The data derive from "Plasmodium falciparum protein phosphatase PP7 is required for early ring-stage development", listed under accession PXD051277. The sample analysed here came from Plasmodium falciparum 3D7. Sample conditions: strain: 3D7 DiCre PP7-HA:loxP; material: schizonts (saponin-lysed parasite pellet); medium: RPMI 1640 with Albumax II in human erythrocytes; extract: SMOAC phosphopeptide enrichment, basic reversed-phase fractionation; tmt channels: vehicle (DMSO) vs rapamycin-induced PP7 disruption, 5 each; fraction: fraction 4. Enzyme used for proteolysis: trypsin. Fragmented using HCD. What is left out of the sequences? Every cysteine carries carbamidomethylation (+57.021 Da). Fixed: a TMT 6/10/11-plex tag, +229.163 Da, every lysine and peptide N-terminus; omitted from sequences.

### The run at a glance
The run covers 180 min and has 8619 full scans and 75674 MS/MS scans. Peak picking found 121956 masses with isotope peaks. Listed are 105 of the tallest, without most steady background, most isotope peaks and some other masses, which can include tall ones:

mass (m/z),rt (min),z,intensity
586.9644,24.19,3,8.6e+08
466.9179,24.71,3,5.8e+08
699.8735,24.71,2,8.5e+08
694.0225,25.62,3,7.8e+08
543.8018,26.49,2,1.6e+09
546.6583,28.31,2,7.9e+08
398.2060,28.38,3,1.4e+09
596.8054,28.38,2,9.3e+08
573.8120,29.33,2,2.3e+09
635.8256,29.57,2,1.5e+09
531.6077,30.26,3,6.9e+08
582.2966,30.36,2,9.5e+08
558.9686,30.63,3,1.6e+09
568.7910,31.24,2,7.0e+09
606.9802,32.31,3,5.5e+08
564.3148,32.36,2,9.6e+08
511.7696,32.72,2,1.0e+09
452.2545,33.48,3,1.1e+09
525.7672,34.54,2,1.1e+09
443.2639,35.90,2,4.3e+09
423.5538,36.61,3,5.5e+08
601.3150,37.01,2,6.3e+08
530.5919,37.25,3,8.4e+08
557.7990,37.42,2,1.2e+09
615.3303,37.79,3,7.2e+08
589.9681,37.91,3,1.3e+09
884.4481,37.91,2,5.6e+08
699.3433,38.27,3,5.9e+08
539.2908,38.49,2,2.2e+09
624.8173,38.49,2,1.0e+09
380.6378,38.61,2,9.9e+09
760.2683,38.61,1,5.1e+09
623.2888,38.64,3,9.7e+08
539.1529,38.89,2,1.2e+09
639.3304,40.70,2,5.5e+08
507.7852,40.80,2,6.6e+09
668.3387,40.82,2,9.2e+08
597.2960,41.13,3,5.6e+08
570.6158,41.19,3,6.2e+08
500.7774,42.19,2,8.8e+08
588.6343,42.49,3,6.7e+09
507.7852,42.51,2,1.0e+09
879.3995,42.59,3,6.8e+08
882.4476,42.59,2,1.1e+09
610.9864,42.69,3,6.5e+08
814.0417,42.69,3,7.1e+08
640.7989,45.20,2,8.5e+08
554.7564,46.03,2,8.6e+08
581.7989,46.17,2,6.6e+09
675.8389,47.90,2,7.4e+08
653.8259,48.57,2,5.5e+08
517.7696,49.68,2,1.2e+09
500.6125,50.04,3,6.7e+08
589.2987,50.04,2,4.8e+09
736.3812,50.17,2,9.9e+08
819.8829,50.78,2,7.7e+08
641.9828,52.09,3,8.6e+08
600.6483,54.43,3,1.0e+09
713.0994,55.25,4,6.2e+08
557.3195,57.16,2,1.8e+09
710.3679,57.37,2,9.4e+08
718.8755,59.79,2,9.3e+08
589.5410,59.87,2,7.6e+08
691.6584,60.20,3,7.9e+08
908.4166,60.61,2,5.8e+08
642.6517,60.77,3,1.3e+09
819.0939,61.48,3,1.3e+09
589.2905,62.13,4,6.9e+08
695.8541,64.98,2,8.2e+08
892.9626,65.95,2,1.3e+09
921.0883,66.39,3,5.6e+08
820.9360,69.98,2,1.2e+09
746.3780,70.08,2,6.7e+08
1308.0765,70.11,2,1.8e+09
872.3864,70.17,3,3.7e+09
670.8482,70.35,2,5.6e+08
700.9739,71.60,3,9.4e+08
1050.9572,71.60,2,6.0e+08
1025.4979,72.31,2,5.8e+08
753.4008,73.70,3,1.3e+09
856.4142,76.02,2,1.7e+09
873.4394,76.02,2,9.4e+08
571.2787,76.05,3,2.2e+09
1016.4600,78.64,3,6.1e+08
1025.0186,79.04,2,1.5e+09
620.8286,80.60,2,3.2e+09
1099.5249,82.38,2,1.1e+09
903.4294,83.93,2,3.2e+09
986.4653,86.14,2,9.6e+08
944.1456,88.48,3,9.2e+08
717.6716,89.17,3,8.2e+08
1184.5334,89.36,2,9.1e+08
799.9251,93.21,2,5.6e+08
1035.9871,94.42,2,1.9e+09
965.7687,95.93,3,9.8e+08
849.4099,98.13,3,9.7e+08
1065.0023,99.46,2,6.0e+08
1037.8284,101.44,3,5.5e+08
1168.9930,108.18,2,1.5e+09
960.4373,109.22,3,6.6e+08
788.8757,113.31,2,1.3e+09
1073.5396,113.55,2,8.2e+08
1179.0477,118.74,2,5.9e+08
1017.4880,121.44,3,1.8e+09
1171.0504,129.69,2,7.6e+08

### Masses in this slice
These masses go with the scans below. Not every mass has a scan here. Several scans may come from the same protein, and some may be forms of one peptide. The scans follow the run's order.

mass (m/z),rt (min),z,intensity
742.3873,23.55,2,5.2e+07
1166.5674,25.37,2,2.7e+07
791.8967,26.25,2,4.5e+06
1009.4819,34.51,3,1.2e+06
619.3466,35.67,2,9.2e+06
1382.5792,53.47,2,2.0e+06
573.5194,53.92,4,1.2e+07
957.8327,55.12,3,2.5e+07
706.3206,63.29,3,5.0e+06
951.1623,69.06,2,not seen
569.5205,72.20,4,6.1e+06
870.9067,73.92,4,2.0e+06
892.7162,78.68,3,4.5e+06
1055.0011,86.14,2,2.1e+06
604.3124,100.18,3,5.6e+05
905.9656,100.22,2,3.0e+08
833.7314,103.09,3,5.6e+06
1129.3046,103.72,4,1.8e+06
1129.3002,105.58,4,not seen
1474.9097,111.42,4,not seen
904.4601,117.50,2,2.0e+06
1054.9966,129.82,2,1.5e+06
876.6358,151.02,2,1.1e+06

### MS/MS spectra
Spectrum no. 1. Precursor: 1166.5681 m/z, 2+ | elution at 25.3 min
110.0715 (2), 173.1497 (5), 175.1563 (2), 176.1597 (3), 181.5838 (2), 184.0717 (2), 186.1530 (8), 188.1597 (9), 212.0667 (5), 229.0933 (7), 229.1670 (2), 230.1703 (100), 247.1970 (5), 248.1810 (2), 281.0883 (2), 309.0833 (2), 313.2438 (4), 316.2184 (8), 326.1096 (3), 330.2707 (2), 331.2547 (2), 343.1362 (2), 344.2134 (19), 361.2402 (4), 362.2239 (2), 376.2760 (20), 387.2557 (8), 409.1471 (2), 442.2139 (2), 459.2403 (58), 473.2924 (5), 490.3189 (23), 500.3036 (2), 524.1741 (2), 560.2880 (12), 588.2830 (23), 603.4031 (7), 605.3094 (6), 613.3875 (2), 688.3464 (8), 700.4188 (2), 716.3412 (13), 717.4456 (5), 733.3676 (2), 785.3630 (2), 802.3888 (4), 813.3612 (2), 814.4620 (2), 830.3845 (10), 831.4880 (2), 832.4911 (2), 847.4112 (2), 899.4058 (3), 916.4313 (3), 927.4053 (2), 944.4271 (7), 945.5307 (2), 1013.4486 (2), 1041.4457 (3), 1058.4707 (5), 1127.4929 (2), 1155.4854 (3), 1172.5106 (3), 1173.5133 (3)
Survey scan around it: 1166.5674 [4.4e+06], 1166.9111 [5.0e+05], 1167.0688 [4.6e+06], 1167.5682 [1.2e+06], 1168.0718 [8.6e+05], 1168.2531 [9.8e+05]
Leading candidate: NDEQNNNNTNNNNINK, 99%
Identified fragments: 376.28 y1+, 490.32 y2+, 603.40 y3+, 717.45 y4+, 831.49 y5+, 945.53 y6+, 344.21 b1+, 459.24 b2+, 588.28 b3+, 716.34 b4+, 830.38 b5+, 944.43 b6+, 1058.47 b7+, 1172.51 b8+, 473.29 y2-NH3+, 700.42 y4-NH3+, 814.46 y5-NH3+, 442.21 b2-NH3+, 813.36 b5-NH3+, 927.41 b6-NH3+, 1041.45 b7-NH3+, 1155.49 b8-NH3+, 316.22 a1+, 560.29 a3+, 688.35 a4+, 802.39 a5+, 916.43 a6+, 229.09 int NN, 343.14 int NNN, 230.17 intact tag, 832.49 y5+ isotope, 1173.51 b8+ isotope

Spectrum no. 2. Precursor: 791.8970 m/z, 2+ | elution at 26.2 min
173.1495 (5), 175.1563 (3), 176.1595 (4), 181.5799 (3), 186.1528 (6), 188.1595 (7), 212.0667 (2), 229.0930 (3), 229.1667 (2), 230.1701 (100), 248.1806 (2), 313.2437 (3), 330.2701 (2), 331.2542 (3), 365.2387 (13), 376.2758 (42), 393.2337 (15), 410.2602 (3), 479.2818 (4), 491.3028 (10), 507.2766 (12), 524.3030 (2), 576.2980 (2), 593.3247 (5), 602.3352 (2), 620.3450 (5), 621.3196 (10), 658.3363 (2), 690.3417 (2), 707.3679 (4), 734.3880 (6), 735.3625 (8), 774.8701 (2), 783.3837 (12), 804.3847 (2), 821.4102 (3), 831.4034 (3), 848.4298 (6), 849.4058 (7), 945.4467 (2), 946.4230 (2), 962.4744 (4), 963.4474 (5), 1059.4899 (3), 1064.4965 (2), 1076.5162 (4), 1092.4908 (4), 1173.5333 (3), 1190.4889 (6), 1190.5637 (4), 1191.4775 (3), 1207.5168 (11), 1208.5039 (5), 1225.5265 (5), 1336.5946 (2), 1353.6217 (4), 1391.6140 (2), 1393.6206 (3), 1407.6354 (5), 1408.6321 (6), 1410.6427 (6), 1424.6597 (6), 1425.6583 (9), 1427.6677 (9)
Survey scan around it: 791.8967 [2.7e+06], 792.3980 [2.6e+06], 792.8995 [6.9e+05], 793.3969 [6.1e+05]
Leading candidate: YNNNNNEDK, 99%
Identified fragments: 376.28 y1+, 491.30 y2+, 620.35 y3+, 734.39 y4+, 848.43 y5+, 962.47 y6+, 1076.52 y7+, 1190.56 y8+, 393.23 b1+, 507.28 b2+, 621.32 b3+, 735.36 b4+, 849.41 b5+, 963.45 b6+, 1092.49 b7+, 1207.52 b8+, 602.34 y3-H2O+, 1059.49 y7-NH3+, 1173.53 y8-NH3+, 945.45 b6-H2O+, 946.42 b6-NH3+, 1190.49 b8-NH3+, 365.24 a1+, 479.28 a2+, 593.32 a3+, 707.37 a4+, 821.41 a5+, 1064.50 a7+, 783.38 precursor-NH3++, 229.09 int NN, 230.17 intact tag

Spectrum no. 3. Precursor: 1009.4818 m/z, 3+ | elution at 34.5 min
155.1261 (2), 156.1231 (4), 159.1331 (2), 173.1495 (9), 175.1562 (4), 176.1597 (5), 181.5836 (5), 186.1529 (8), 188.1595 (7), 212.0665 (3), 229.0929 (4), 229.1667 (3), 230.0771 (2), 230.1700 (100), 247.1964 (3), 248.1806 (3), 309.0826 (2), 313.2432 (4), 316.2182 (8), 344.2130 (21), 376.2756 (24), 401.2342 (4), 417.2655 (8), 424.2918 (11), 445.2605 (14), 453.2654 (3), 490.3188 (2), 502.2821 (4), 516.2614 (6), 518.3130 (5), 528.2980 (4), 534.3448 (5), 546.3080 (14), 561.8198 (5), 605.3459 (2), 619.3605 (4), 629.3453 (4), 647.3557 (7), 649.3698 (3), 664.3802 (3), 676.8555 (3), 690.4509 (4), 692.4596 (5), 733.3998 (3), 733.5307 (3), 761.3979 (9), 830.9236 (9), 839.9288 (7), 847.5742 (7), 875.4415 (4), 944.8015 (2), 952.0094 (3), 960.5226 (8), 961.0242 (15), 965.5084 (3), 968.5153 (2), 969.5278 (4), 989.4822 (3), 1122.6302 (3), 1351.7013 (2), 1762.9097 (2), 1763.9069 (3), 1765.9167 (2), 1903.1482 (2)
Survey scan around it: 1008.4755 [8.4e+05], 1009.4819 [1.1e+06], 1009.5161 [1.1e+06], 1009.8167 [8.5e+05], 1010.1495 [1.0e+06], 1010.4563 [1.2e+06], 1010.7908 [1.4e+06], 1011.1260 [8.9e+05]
Leading candidate: NTTTNNNNNDDDINDCDNKK, 99%
Identified fragments: 376.28 y1+, 733.53 y2+, 847.57 y3+, 424.29 y3++, 1122.63 y5+, 561.82 y5++, 1351.70 y7+, 344.21 b1+, 445.26 b2+, 546.31 b3+, 647.36 b4+, 761.40 b5+, 875.44 b6+, 989.48 b7+, 528.30 b3-H2O+, 629.35 b4-H2O+, 316.22 a1+, 417.27 a2+, 518.31 a3+, 619.36 a4+, 733.40 a5+, 230.17 intact tag

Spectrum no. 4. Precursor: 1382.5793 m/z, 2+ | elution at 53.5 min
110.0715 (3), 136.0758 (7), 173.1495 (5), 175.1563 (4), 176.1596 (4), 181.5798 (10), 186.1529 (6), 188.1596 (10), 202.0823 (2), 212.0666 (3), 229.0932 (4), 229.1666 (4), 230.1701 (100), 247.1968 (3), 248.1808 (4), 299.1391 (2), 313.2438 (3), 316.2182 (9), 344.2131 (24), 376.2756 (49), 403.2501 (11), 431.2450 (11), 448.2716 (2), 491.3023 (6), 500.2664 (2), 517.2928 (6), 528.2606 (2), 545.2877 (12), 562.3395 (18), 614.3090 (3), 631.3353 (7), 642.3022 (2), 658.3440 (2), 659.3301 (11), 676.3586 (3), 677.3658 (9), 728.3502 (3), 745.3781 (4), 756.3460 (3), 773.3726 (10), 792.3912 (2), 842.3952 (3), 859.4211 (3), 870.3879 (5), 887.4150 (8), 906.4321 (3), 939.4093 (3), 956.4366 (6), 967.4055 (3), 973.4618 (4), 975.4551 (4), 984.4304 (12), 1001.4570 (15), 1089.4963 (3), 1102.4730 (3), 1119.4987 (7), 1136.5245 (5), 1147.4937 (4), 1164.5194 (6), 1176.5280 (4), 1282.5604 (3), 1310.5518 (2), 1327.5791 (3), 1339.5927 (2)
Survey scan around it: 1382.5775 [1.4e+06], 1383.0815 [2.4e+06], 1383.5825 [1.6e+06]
Leading candidate: NSNNNNNYYYSNS[Phospho]NDDADK, 90%; alternatively NSNNNNNYYYS[Phospho]NSNDDADK, 5%
Identified fragments (first sequence): 376.28 y1+, 491.30 y2+, 562.34 y3+, 677.37 y4+, 792.39 y5+, 906.43 y6+, 344.21 b1+, 431.25 b2+, 545.29 b3+, 659.33 b4+, 773.37 b5+, 887.42 b6+, 1001.46 b7+, 1164.52 b8+, 1327.58 b9+, 975.46 y7-H3PO4+, 1089.50 y8-H3PO4+, 1176.53 y9-H3PO4+, 1339.59 y10-H3PO4+, 528.26 b3-NH3+, 642.30 b4-NH3+, 756.35 b5-NH3+, 870.39 b6-NH3+, 984.43 b7-NH3+, 1147.49 b8-NH3+, 1310.55 b9-NH3+, 316.22 a1+, 403.25 a2+, 517.29 a3+, 631.34 a4+, 745.38 a5+, 859.42 a6+, 973.46 a7+, 1136.52 a8+, 202.08 int SN, 229.09 int NN, 136.08 immonium Y, 230.17 intact tag

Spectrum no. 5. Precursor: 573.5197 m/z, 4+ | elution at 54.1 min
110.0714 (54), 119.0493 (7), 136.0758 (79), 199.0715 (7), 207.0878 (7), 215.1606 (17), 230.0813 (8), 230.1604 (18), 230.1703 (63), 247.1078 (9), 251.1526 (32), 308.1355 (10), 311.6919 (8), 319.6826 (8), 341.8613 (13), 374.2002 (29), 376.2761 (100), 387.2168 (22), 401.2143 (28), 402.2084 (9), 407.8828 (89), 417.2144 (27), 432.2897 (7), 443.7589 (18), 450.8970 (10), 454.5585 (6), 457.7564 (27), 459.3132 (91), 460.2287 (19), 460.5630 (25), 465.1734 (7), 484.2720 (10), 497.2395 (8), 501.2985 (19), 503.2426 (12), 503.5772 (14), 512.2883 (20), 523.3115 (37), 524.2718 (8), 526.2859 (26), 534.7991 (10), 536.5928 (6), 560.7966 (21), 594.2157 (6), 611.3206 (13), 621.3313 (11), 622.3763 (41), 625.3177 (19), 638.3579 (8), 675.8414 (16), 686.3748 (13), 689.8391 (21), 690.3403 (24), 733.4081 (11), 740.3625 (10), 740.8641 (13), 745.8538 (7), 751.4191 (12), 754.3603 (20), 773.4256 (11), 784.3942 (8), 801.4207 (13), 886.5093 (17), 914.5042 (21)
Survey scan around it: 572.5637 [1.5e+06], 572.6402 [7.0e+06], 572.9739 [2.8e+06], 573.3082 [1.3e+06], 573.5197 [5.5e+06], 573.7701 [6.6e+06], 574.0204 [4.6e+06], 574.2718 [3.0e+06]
Leading candidate: RDHYIHS[Phospho]EEEYM[Oxidation]K, 99%
Identified fragments: 376.28 y1+, 523.31 y2+, 686.37 y3+, 501.30 b2+, 251.15 b2++, 638.36 b3+, 319.68 b3++, 801.42 b4+, 401.21 b4++, 914.50 b5+, 457.76 b5++, 526.29 b6++, 459.31 y2-CH4SO+, 622.38 y3-CH4SO+, 751.42 y4-CH4SO+, 484.27 b2-NH3+, 621.33 b3-NH3+, 784.39 b4-NH3+, 560.80 b7-H3PO4++, 625.32 b8-H3PO4++, 689.84 b9-H3PO4++, 754.36 b10-H3PO4++, 773.43 a4+, 886.51 a5+, 110.07 immonium H, 136.08 immonium Y, 230.17 intact tag, 690.34 b9-H3PO4++ isotope

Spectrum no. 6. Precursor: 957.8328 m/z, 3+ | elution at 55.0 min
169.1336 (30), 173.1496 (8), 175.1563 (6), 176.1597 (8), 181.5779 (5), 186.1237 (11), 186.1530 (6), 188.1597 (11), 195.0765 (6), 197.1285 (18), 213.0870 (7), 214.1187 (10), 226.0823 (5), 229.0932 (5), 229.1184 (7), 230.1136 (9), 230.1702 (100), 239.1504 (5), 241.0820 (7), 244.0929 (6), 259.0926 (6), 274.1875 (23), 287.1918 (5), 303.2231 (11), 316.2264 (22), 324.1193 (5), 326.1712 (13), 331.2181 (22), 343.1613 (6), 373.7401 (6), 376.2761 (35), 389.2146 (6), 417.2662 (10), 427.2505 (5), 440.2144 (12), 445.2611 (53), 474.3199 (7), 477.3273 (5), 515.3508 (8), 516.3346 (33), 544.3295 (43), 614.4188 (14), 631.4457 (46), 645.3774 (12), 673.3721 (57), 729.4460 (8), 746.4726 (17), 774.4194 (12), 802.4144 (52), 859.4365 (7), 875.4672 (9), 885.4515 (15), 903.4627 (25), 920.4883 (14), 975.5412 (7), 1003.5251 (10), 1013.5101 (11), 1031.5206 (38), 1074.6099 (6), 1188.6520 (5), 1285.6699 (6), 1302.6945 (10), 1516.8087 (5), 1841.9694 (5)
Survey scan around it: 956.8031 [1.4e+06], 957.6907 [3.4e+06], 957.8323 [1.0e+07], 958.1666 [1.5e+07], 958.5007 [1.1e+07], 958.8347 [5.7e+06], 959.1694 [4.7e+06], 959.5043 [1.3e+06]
Leading candidate: TNVEETQPVENVNNVNDDVRK, 99%
Identified fragments: 376.28 y1+, 631.45 y3+, 316.23 y3++, 746.47 y4+, 373.74 y4++, 975.54 y6+, 1074.61 y7+, 1188.65 y8+, 1302.69 y9+, 331.22 b1+, 445.26 b2+, 544.33 b3+, 673.37 b4+, 802.41 b5+, 903.46 b6+, 1031.52 b7+, 515.35 y2-NH3+, 614.42 y3-NH3+, 729.45 y4-NH3+, 1285.67 y9-NH3+, 427.25 b2-H2O+, 885.45 b6-H2O+, 1013.51 b7-H2O+, 303.22 a1+, 417.27 a2+, 516.33 a3+, 645.38 a4+, 774.42 a5+, 875.47 a6+, 1003.53 a7+, 169.13 int PV-CO, 186.12 int NV-CO, 197.13 int PV, 214.12 int NV, 226.08 int EN-H2O, 229.09 int NN, 229.12 int VE, 230.11 int TQ, 241.08 int EE-H2O, 244.09 int EN, 259.09 int EE, 326.17 int PVE, 343.16 int NVE, 440.21 int PVEN, 230.17 intact tag

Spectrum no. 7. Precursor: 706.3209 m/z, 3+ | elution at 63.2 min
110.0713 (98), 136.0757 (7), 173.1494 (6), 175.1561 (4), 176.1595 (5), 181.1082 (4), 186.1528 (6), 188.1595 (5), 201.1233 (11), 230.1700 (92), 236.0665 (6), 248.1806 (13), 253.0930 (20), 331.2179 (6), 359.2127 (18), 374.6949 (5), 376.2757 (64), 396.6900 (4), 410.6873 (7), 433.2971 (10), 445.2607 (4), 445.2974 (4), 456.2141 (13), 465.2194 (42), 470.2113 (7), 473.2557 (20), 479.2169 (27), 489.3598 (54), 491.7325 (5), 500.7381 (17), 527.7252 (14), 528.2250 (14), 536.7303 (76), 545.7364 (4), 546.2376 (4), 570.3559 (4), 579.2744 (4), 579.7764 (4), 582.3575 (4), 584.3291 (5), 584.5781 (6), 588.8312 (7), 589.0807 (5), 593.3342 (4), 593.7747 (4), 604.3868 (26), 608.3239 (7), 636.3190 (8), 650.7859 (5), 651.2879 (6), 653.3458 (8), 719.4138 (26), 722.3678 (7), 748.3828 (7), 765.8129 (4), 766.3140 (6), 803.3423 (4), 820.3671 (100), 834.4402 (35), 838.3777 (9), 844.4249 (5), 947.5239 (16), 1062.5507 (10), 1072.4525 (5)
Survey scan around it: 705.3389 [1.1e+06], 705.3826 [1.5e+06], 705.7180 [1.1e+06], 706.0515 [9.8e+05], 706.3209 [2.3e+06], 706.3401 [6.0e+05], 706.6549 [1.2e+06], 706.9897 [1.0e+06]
Leading candidate: ENYS[Phospho]DHDIDDDIK, 99%
Identified fragments: 376.28 y1+, 489.36 y2+, 604.39 y3+, 719.41 y4+, 834.44 y5+, 947.52 y6+, 1062.55 y7+, 359.21 b1+, 473.26 b2+, 636.32 b3+, 820.37 b5-H3PO4+, 479.22 b6-H3PO4++, 1072.45 b7-H3PO4+, 536.73 b7-H3PO4++, 650.79 b9-H3PO4++, 765.81 b11-H3PO4++, 331.22 a1+, 445.26 a2+, 608.32 a3+, 253.09 int DH, 110.07 immonium H, 136.08 immonium Y, 230.17 intact tag, 651.29 b9-H3PO4++ isotope, 766.31 b11-H3PO4++ isotope

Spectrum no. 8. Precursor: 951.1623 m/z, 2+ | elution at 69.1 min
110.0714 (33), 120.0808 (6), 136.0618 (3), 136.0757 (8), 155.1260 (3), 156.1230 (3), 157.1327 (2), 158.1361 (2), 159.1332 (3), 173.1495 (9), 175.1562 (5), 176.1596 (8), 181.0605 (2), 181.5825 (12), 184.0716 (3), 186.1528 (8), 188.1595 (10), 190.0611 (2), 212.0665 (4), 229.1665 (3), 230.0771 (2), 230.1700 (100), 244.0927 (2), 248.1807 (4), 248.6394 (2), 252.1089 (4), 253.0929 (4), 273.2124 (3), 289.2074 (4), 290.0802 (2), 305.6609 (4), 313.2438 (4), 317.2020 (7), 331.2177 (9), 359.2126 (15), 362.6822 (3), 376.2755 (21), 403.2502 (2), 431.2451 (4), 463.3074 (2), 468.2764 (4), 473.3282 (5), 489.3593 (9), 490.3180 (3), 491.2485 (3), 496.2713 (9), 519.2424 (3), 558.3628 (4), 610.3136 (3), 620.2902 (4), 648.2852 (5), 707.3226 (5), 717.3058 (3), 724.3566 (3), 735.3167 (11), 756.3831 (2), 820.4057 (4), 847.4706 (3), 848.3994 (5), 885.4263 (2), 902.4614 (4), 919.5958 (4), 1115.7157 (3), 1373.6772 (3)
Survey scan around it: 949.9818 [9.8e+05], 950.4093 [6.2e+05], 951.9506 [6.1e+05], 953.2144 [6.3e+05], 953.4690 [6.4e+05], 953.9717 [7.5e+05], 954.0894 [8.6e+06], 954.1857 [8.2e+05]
Leading candidate: unknown

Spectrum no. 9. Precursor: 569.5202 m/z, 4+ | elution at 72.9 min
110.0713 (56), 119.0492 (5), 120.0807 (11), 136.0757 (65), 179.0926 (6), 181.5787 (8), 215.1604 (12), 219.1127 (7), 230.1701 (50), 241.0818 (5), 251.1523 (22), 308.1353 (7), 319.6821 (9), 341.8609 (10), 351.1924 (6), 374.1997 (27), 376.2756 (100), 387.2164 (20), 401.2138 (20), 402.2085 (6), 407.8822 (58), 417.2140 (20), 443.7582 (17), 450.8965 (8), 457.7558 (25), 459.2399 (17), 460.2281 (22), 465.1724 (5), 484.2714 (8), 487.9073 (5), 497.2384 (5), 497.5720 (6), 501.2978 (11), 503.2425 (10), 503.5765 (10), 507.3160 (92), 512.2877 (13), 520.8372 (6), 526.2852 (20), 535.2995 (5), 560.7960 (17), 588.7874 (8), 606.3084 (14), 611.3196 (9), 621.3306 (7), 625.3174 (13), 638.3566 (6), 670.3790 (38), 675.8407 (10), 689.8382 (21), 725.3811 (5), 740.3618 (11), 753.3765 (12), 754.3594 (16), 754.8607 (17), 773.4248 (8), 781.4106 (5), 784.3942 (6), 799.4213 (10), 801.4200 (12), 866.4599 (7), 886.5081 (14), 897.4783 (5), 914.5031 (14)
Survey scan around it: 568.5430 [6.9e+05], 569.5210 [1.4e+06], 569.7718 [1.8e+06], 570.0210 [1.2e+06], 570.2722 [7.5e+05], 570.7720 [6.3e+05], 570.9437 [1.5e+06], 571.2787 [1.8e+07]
Relative to scan 5, this peptide measures about 16.00 Da lighter. Shared peaks include that scan's b3+, b3++, b4+, b4++, b5+, b5++, b6++ and y1+. Shifted by that mass: that scan's y2+ to 507.32, y3+ to 670.38.
Leading candidate: RDHYIHS[Phospho]EEEYMK, 99%
Identified fragments: 376.28 y1+, 507.32 y2+, 670.38 y3+, 799.42 y4+, 501.30 b2+, 251.15 b2++, 638.36 b3+, 319.68 b3++, 801.42 b4+, 401.21 b4++, 914.50 b5+, 457.76 b5++, 526.29 b6++, 351.19 b6+++, 781.41 y4-H2O+, 484.27 b2-NH3+, 621.33 b3-NH3+, 784.39 b4-NH3+, 897.48 b5-NH3+, 560.80 b7-H3PO4++, 625.32 b8-H3PO4++, 689.84 b9-H3PO4++, 754.36 b10-H3PO4++, 773.42 a4+, 886.51 a5+, 110.07 immonium H, 136.08 immonium Y, 230.17 intact tag, 754.86 b10-H3PO4++ isotope

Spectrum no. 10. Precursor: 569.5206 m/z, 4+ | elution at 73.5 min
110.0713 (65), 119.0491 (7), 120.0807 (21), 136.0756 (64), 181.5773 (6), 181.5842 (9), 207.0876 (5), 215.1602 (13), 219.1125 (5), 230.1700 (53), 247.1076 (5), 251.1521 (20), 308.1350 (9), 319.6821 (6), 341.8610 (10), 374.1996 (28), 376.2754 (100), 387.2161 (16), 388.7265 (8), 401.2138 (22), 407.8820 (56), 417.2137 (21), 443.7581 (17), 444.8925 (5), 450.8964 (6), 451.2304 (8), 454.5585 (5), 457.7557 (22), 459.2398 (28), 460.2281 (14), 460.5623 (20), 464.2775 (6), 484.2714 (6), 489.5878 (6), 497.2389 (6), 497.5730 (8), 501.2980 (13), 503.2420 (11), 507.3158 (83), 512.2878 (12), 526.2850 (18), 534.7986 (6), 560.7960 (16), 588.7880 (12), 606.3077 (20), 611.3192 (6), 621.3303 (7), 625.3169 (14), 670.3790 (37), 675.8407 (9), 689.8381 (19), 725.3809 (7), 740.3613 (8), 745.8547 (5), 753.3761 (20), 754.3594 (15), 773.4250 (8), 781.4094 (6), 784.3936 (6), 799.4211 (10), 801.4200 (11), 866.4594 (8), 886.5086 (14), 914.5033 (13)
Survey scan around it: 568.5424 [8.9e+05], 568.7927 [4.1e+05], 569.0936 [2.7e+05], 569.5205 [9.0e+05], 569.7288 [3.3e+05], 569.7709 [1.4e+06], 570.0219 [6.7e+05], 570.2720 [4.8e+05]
The same precursor as scan 9. The peaks in common include that scan's b4++, b5+, b5++, b6++, y1+, y2+, y3+ and y4+.
Leading candidate: RDHYIHS[Phospho]EEEYMK, 99%
Identified fragments: 376.28 y1+, 507.32 y2+, 670.38 y3+, 799.42 y4+, 501.30 b2+, 251.15 b2++, 319.68 b3++, 801.42 b4+, 401.21 b4++, 914.50 b5+, 457.76 b5++, 526.29 b6++, 781.41 y4-H2O+, 484.27 b2-NH3+, 621.33 b3-NH3+, 784.39 b4-NH3+, 560.80 b7-H3PO4++, 625.32 b8-H3PO4++, 689.84 b9-H3PO4++, 754.36 b10-H3PO4++, 773.43 a4+, 886.51 a5+, 110.07 immonium H, 136.08 immonium Y, 230.17 intact tag

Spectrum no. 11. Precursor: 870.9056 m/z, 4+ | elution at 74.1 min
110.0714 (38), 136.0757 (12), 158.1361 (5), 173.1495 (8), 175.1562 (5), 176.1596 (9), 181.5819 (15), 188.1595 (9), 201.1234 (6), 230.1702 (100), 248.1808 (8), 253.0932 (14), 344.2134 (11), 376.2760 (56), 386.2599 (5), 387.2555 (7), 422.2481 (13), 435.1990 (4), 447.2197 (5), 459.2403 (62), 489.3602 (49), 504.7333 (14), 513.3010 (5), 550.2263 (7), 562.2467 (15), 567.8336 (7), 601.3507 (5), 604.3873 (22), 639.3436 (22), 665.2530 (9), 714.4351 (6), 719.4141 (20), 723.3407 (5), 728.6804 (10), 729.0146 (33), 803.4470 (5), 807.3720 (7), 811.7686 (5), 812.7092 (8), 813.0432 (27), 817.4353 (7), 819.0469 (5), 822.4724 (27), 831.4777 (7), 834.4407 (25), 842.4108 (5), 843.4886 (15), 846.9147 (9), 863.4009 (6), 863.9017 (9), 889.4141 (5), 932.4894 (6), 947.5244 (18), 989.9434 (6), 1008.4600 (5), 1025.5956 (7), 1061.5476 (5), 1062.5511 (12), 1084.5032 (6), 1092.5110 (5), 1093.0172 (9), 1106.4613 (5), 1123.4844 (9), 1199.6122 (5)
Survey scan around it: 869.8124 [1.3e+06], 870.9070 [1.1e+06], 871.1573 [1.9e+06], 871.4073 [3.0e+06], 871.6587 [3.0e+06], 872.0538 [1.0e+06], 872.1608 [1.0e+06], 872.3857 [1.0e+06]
Relative to scan 7, this peptide measures about 1363.65 Da heavier. Shared peaks include scan 7's y1+, y2+, y3+, y4+, y5+, y6+ and y7+.
Leading candidate: NDYRDDDIKENYS[Phospho]DHDIDDDIK, 90%; alternatively NDYRDDDIKENY[Phospho]SDHDIDDDIK, 5%
Identified fragments (first sequence): 376.28 y1+, 489.36 y2+, 604.39 y3+, 719.41 y4+, 834.44 y5+, 947.52 y6+, 1062.55 y7+, 1199.61 y8+, 863.40 y17+++, 344.21 b1+, 459.24 b2+, 447.22 b5++, 1008.46 b6+, 504.73 b6++, 1123.48 b7+, 562.25 b7++, 1106.46 b7-NH3+, 1092.51 b14-H3PO4++, 253.09 int DH, 435.20 int DYR, 550.23 int DYRD, 601.35 int KEN, 714.44 int IKEN, 110.07 immonium H, 136.08 immonium Y, 230.17 intact tag, 1093.02 b14-H3PO4++ isotope

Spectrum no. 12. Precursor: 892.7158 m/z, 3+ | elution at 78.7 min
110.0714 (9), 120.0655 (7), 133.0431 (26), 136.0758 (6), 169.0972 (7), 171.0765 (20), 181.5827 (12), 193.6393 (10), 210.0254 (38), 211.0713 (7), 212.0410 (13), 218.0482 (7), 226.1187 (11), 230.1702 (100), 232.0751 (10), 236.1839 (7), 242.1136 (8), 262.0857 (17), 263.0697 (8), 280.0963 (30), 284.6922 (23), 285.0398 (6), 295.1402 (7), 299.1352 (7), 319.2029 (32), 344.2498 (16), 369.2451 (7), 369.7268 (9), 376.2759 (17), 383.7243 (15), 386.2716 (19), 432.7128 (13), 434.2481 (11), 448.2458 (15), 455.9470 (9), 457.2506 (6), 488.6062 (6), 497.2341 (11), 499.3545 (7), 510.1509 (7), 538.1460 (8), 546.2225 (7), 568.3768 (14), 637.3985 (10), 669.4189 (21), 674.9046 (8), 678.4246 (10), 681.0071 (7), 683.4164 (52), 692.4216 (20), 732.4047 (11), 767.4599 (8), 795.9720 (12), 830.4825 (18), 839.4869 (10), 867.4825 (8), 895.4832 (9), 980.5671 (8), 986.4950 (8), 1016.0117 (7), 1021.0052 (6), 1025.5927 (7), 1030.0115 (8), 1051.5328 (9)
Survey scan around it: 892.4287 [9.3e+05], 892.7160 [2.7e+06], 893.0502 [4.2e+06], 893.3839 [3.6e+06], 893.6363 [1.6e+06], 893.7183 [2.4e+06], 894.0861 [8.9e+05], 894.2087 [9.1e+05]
Leading candidate: unassigned

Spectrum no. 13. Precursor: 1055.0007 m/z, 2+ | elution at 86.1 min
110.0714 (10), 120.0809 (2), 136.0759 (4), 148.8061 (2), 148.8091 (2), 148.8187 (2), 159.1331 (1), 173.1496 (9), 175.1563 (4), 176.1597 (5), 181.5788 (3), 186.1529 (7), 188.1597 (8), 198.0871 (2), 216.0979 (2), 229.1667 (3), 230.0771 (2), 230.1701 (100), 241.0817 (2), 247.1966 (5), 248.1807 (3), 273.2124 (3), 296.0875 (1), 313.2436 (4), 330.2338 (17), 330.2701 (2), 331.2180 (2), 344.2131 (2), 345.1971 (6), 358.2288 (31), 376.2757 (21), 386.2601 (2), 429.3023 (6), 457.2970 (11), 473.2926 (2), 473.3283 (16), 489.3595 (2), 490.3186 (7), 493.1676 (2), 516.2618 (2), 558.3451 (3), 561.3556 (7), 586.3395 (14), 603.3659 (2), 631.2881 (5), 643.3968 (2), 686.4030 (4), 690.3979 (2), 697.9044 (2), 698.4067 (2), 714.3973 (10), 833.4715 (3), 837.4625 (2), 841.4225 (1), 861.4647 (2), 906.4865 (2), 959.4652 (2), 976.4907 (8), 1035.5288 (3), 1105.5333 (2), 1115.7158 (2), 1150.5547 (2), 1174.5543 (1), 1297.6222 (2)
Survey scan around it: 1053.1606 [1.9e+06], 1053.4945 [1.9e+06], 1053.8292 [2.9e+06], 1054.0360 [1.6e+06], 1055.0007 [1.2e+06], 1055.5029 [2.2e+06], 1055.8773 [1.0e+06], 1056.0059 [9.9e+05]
Leading candidate: QVEQFDES[Phospho]FEANK, 99%
Identified fragments: 376.28 y1+, 490.32 y2+, 561.36 y3+, 690.40 y4+, 837.46 y5+, 358.23 b1+, 457.30 b2+, 586.34 b3+, 714.40 b4+, 861.46 b5+, 976.49 b6+, 1105.53 b7+, 473.29 y2-NH3+, 906.49 y6-H3PO4+, 1035.53 y7-H3PO4+, 1150.55 y8-H3PO4+, 1297.62 y9-H3PO4+, 959.47 b6-NH3+, 1174.55 b8-H3PO4+, 330.23 a1+, 429.30 a2+, 558.35 a3+, 686.40 a4+, 833.47 a5+, 120.08 immonium F, 230.17 intact tag

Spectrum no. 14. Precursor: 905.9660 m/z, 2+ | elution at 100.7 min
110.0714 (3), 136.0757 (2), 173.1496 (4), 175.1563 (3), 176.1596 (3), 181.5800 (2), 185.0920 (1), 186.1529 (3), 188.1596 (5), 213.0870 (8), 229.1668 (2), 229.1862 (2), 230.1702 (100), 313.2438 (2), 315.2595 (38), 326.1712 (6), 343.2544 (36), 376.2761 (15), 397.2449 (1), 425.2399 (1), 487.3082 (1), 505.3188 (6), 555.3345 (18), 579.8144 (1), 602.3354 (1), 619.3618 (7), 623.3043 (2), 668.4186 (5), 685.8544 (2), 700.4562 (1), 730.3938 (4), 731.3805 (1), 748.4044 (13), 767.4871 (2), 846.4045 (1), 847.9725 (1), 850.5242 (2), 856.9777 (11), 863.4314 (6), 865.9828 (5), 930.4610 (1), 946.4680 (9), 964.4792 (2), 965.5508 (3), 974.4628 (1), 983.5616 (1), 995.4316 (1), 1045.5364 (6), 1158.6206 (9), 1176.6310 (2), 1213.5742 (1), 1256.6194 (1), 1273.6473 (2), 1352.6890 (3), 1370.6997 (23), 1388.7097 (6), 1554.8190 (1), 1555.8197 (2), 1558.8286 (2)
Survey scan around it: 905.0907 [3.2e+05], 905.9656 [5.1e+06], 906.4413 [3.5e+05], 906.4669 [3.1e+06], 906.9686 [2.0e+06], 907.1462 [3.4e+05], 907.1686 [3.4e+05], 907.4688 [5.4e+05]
Leading candidate: IPDLVT[Phospho]DENEK, 99%
Identified fragments: 376.28 y1+, 505.32 y2+, 619.36 y3+, 748.40 y4+, 863.43 y5+, 343.25 b1+, 555.33 b3+, 668.42 b4+, 767.49 b5+, 487.31 y2-H2O+, 602.34 y3-NH3+, 730.39 y4-H2O+, 731.38 y4-NH3+, 846.40 y5-NH3+, 946.47 y6-H3PO4+, 1158.62 y8-H3PO4+, 579.81 y8-H3PO4++, 1273.65 y9-H3PO4+, 1370.70 y10-H3PO4+, 685.85 y10-H3PO4++, 850.52 b6-H3PO4+, 965.55 b7-H3PO4+, 315.26 a1+, 856.98 precursor-H3PO4++, 185.09 int PD-CO, 213.09 int PD, 326.17 int PDL, 425.24 int PDLV, 230.17 intact tag

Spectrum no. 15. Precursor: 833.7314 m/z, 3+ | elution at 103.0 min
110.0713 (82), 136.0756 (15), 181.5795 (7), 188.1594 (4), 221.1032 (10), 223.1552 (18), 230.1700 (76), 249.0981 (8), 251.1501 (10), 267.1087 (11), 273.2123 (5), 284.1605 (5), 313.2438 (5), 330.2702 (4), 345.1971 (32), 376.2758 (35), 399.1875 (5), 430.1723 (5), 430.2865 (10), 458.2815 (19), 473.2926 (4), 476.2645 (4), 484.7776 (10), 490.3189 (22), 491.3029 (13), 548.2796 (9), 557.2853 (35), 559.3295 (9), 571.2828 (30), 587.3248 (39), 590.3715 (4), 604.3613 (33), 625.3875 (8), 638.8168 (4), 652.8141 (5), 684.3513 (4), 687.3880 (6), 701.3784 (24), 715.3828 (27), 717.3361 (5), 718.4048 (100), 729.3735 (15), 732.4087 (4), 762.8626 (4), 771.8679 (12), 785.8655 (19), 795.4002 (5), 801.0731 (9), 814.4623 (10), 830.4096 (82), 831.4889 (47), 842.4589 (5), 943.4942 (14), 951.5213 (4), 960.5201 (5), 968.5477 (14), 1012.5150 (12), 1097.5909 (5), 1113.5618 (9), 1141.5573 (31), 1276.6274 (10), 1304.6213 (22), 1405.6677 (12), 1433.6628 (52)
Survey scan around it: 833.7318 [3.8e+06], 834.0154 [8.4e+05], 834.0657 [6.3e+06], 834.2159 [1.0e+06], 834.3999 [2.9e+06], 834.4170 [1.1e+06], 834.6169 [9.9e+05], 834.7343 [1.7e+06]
Leading candidate: DLEQDIS[Phospho]EYEHINNNK, 99%
Identified fragments: 376.28 y1+, 490.32 y2+, 604.36 y3+, 718.40 y4+, 831.49 y5+, 968.55 y6+, 484.78 y6++, 1097.59 y7+, 345.20 b1+, 458.28 b2+, 587.32 b3+, 715.38 b4+, 830.41 b5+, 943.49 b6+, 473.29 y2-NH3+, 701.38 y4-NH3+, 814.46 y5-NH3+, 951.52 y6-NH3+, 476.26 y6-NH3++, 1012.52 b7-H3PO4+, 1141.56 b8-H3PO4+, 1304.62 b9-H3PO4+, 1433.66 b10-H3PO4+, 785.87 b11-H3PO4++, 430.29 a2+, 559.33 a3+, 687.39 a4+, 801.07 precursor-H3PO4+++, 223.16 int HI-CO, 249.10 int EH-H2O, 251.15 int HI, 267.11 int EH, 430.17 int YEH, 110.07 immonium H, 136.08 immonium Y, 230.17 intact tag

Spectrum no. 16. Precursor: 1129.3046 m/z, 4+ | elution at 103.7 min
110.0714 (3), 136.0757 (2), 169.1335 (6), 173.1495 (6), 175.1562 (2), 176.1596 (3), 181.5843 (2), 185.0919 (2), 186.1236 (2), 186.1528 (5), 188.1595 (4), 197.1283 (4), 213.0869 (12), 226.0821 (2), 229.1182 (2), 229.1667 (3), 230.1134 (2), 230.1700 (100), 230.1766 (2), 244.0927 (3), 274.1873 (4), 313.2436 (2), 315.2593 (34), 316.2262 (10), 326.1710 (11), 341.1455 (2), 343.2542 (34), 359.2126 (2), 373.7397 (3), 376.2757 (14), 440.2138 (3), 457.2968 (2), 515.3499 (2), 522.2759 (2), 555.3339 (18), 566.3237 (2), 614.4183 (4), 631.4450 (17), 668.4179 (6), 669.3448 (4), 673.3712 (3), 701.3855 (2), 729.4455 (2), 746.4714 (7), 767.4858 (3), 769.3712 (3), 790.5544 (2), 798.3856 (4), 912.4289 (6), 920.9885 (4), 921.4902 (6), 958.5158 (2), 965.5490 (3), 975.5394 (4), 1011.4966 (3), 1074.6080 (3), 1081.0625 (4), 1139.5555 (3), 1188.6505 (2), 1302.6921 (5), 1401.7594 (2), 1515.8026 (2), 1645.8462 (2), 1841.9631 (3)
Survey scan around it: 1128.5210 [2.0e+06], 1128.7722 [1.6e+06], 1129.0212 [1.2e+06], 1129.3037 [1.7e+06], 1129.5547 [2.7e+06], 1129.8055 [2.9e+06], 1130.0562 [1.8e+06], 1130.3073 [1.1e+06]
Leading candidate: IPDLVT[Phospho]DENEKT[Phospho]NVEETQPVENVNNVNDDVRK, 45%; alternatively IPDLVT[Phospho]DENEKTNVEET[Phospho]QPVENVNNVNDDVRK, 35%; alternatively IPDLVTDENEKT[Phospho]NVEET[Phospho]QPVENVNNVNDDVRK, 5%
Identified fragments (first sequence): 376.28 y1+, 631.45 y3+, 316.23 y3++, 746.47 y4+, 373.74 y4++, 975.54 y6+, 1074.61 y7+, 1188.65 y8+, 1302.69 y9+, 1401.76 y10+, 701.39 y10++, 1515.80 y11+, 920.99 y14++, 343.25 b1+, 555.33 b3+, 668.42 b4+, 767.49 b5+, 515.35 y2-NH3+, 614.42 y3-NH3+, 729.45 y4-NH3+, 958.52 y6-NH3+, 965.55 b7-H3PO4+, 315.26 a1+, 169.13 int PV-CO, 185.09 int PD-CO, 197.13 int PV, 213.09 int PD, 226.08 int EN-H2O, 229.12 int DL, 230.11 int TQ, 244.09 int EN, 326.17 int PDL, 440.21 int PVEN, 230.17 intact tag, 921.49 y14++ isotope

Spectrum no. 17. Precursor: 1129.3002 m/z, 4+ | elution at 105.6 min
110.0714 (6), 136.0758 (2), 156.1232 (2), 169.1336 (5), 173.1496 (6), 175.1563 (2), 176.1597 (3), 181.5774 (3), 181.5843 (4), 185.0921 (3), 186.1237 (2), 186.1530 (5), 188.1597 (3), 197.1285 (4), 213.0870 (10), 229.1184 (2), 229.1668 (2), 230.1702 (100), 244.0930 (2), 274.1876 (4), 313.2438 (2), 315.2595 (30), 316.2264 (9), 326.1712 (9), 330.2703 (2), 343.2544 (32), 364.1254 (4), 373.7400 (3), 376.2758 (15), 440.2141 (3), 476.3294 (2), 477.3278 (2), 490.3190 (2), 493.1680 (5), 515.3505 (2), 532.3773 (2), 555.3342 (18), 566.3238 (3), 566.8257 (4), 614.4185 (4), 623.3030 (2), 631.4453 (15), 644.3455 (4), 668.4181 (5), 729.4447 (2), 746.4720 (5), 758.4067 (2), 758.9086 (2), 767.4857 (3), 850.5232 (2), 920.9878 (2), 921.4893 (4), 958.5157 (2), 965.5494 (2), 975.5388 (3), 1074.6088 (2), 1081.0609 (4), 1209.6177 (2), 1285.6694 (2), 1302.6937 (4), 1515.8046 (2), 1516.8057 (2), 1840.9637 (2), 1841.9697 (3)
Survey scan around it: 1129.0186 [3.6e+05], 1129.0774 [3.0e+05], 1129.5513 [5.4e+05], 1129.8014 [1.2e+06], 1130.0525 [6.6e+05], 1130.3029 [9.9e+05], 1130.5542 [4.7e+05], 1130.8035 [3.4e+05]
Leading candidate: IPDLVT[Phospho]DENEKT[Phospho]NVEETQPVENVNNVNDDVRK, 45%; alternatively IPDLVT[Phospho]DENEKTNVEET[Phospho]QPVENVNNVNDDVRK, 35%; alternatively IPDLVTDENEKT[Phospho]NVEET[Phospho]QPVENVNNVNDDVRK, 10%
Identified fragments (first sequence): 376.28 y1+, 532.38 y2+, 631.45 y3+, 316.23 y3++, 746.47 y4+, 373.74 y4++, 975.54 y6+, 1074.61 y7+, 1302.69 y9+, 1515.80 y11+, 758.41 y11++, 1840.96 y14+, 920.99 y14++, 343.25 b1+, 555.33 b3+, 668.42 b4+, 767.49 b5+, 515.35 y2-NH3+, 614.42 y3-NH3+, 729.44 y4-NH3+, 958.52 y6-NH3+, 1285.67 y9-NH3+, 850.52 b6-H3PO4+, 965.55 b7-H3PO4+, 315.26 a1+, 169.13 int PV-CO, 185.09 int PD-CO, 197.13 int PV, 213.09 int PD, 229.12 int DL, 244.09 int EN, 326.17 int PDL, 440.21 int PVEN, 230.17 intact tag, 758.91 y11++ isotope, 921.49 y14++ isotope, 1516.81 y11+ isotope, 1841.97 y14+ isotope

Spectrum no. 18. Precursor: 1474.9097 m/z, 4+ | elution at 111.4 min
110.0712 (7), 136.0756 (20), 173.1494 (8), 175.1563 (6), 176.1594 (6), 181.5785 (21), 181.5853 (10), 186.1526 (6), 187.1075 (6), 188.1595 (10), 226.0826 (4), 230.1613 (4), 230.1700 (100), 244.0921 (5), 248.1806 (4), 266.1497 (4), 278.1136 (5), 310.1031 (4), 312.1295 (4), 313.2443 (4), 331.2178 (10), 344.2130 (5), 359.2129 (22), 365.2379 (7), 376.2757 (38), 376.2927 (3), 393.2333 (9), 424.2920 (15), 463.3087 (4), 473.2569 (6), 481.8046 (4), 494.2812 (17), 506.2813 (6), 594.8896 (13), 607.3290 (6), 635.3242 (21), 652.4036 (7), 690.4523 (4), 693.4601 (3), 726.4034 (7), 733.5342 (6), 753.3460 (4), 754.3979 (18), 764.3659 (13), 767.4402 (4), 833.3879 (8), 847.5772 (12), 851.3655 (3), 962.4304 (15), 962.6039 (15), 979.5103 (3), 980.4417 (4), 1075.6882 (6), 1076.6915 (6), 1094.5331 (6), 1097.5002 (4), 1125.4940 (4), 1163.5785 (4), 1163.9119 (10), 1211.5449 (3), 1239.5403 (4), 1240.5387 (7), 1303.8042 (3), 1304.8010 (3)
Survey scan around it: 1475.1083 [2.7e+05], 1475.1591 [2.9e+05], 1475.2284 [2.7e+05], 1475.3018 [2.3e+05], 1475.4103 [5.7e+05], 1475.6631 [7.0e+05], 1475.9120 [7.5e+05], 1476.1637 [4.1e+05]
Leading candidate: no confident match

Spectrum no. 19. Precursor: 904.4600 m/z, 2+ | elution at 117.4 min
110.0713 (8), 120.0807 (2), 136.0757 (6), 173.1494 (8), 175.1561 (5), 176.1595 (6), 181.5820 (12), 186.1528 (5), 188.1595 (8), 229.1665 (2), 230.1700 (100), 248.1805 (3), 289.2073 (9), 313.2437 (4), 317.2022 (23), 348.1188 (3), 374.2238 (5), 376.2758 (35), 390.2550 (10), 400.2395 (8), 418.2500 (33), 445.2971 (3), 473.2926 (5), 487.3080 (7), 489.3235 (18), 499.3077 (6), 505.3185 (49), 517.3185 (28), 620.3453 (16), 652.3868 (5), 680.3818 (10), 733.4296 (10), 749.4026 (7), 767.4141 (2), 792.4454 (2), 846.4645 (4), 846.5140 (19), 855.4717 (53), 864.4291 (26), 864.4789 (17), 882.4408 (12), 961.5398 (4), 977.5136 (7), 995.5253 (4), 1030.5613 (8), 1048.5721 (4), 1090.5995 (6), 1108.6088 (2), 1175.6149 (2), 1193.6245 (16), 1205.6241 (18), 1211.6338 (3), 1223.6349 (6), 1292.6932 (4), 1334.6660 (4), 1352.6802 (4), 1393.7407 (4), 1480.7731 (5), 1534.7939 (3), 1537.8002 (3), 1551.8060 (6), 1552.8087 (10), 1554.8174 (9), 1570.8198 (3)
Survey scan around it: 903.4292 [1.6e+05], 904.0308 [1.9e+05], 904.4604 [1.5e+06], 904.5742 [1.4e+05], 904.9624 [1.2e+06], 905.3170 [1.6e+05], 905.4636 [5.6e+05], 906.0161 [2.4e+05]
Leading candidate: STVYS[Phospho]DLLDEK, 99%
Identified fragments: 376.28 y1+, 505.32 y2+, 620.35 y3+, 733.43 y4+, 846.51 y5+, 961.54 y6+, 317.20 b1+, 418.25 b2+, 517.32 b3+, 680.38 b4+, 487.31 y2-H2O+, 1030.56 y7-H3PO4+, 1193.62 y8-H3PO4+, 1292.69 y9-H3PO4+, 1393.74 y10-H3PO4+, 400.24 b2-H2O+, 499.31 b3-H2O+, 749.40 b5-H3PO4+, 864.43 b6-H3PO4+, 977.51 b7-H3PO4+, 1090.60 b8-H3PO4+, 1205.62 b9-H3PO4+, 1334.67 b10-H3PO4+, 289.21 a1+, 390.26 a2+, 489.32 a3+, 652.39 a4+, 855.47 precursor-H3PO4++, 136.08 immonium Y, 230.17 intact tag

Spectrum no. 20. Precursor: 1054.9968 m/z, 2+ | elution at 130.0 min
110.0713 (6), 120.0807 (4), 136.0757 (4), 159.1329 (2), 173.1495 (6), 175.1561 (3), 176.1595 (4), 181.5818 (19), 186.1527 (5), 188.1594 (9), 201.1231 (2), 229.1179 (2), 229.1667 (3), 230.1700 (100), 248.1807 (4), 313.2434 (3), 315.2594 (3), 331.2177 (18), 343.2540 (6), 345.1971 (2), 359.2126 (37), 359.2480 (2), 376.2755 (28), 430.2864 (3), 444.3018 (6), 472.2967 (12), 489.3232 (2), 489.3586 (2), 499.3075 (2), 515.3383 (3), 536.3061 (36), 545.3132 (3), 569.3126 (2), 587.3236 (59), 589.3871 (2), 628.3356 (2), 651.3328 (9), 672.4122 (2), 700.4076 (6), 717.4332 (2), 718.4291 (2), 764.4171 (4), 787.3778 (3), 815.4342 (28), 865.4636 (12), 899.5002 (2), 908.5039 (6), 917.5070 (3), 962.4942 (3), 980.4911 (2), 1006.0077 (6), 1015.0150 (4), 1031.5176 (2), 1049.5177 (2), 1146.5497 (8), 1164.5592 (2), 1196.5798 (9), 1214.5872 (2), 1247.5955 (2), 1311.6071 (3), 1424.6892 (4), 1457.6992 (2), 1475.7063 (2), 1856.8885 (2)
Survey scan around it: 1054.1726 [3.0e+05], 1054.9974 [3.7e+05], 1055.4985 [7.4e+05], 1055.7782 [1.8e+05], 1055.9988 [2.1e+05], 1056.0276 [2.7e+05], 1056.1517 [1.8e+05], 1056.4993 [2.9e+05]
Leading candidate: EIDIDFS[Phospho]DTLDCK, 99%
Identified fragments: 376.28 y1+, 536.31 y2+, 651.33 y3+, 764.42 y4+, 865.46 y5+, 980.49 y6+, 359.21 b1+, 472.30 b2+, 587.32 b3+, 700.41 b4+, 815.43 b5+, 962.49 b6+, 359.25 y1-NH3+, 1049.52 y7-H3PO4+, 1196.58 y8-H3PO4+, 1311.61 y9-H3PO4+, 1424.69 y10-H3PO4+, 569.31 b3-H2O+, 1031.52 b7-H3PO4+, 1146.55 b8-H3PO4+, 1247.60 b9-H3PO4+, 1475.71 b11-H3PO4+, 331.22 a1+, 444.30 a2+, 672.41 a4+, 1006.01 precursor-H3PO4++, 201.12 int ID-CO, 229.12 int ID, 120.08 immonium F, 230.17 intact tag

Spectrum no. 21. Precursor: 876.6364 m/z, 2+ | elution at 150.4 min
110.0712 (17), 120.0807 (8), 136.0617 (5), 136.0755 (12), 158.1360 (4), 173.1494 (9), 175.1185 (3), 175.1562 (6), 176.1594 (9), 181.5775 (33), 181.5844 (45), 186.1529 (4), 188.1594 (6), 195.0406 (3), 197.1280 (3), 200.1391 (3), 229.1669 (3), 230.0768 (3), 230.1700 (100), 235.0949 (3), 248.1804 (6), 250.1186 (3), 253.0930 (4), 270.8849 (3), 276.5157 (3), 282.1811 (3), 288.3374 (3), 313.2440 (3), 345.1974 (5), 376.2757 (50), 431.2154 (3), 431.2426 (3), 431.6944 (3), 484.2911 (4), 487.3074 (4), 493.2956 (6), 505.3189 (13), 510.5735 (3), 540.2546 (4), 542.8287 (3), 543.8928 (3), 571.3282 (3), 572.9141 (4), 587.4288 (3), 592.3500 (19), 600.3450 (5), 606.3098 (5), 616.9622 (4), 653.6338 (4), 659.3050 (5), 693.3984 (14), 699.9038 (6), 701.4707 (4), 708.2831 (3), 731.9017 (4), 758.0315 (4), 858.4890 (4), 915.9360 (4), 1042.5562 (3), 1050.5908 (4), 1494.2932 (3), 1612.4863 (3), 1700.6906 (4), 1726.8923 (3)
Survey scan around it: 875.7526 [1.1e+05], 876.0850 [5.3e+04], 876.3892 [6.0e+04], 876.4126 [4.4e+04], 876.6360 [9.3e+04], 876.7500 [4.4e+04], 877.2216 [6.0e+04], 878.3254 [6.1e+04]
Leading candidate: none found

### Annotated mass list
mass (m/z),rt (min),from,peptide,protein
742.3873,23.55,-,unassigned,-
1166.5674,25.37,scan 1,NDEQNNNNTNNNNINK,Uncharacterized protein (C0H5I8)
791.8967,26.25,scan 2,YNNNNNEDK,Uncharacterized protein (Q8IEP8)
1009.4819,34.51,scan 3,NTTTNNNNNDDDINDCDNKK,Uncharacterized protein (Q8IEP8)
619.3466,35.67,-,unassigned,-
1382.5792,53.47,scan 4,NSNNNNNYYYSNS[Phospho]NDDADK (site uncertain),Uncharacterized protein (C0H5I8)
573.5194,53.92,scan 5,RDHYIHS[Phospho]EEEYM[Oxidation]K,Uncharacterized protein (C0H5I8)
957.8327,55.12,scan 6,TNVEETQPVENVNNVNDDVRK,ELM2 domain-containing protein (Q8I257)
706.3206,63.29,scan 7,ENYS[Phospho]DHDIDDDIK,Uncharacterized protein (C0H5I8)
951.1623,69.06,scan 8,unassigned,-
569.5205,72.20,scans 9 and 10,RDHYIHS[Phospho]EEEYMK,Uncharacterized protein (C0H5I8)
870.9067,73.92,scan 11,NDYRDDDIKENYS[Phospho]DHDIDDDIK (site uncertain),Uncharacterized protein (C0H5I8)
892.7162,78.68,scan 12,unassigned,-
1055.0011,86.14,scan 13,QVEQFDES[Phospho]FEANK,PF14_0444
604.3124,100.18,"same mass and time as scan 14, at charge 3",IPDLVT[Phospho]DENEK,ELM2 domain-containing protein (Q8I257)
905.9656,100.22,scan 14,IPDLVT[Phospho]DENEK,ELM2 domain-containing protein (Q8I257)
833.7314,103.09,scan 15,DLEQDIS[Phospho]EYEHINNNK,Uncharacterized protein (Q8IEP8)
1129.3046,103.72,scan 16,IPDLVT[Phospho]DENEKT[Phospho]NVEETQPVENVNNVNDDVRK (site uncertain),ELM2 domain-containing protein (Q8I257)
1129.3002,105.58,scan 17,IPDLVT[Phospho]DENEKT[Phospho]NVEETQPVENVNNVNDDVRK (site uncertain),ELM2 domain-containing protein (Q8I257)
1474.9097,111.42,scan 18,unassigned,-
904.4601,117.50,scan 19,STVYS[Phospho]DLLDEK,Uncharacterized protein (Q8IEP8)
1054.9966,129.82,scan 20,EIDIDFS[Phospho]DTLDCK,PF14_0444
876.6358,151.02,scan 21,unassigned,-

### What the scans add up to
- Scans 1, 4, 5, 7, 9, 10 and 11: 5 peptides of Uncharacterized protein (PF3D7_1358200, C0H5I8). These scans cover residues 111-123, 321-336, 1195-1216 and 1311-1329 of its 1596 residues.
- Scans 2, 3, 15 and 19: 4 peptides of Uncharacterized protein (PF3D7_1306700, Q8IEP8). These scans cover residues 50-80 and 161-185 of its 359 residues.
- Scans 6, 14, 16 and 17: 3 peptides of ELM2 domain-containing protein (PF3D7_0108500, Q8I257). These scans cover residues 24-55 of its 179 residues.
- Scans 13 and 20: 2 peptides of Uncharacterized protein PF3D7_1446700 (PF14_0444, Q8IL06). These scans cover residues 195-207 and 244-256 of its 357 residues.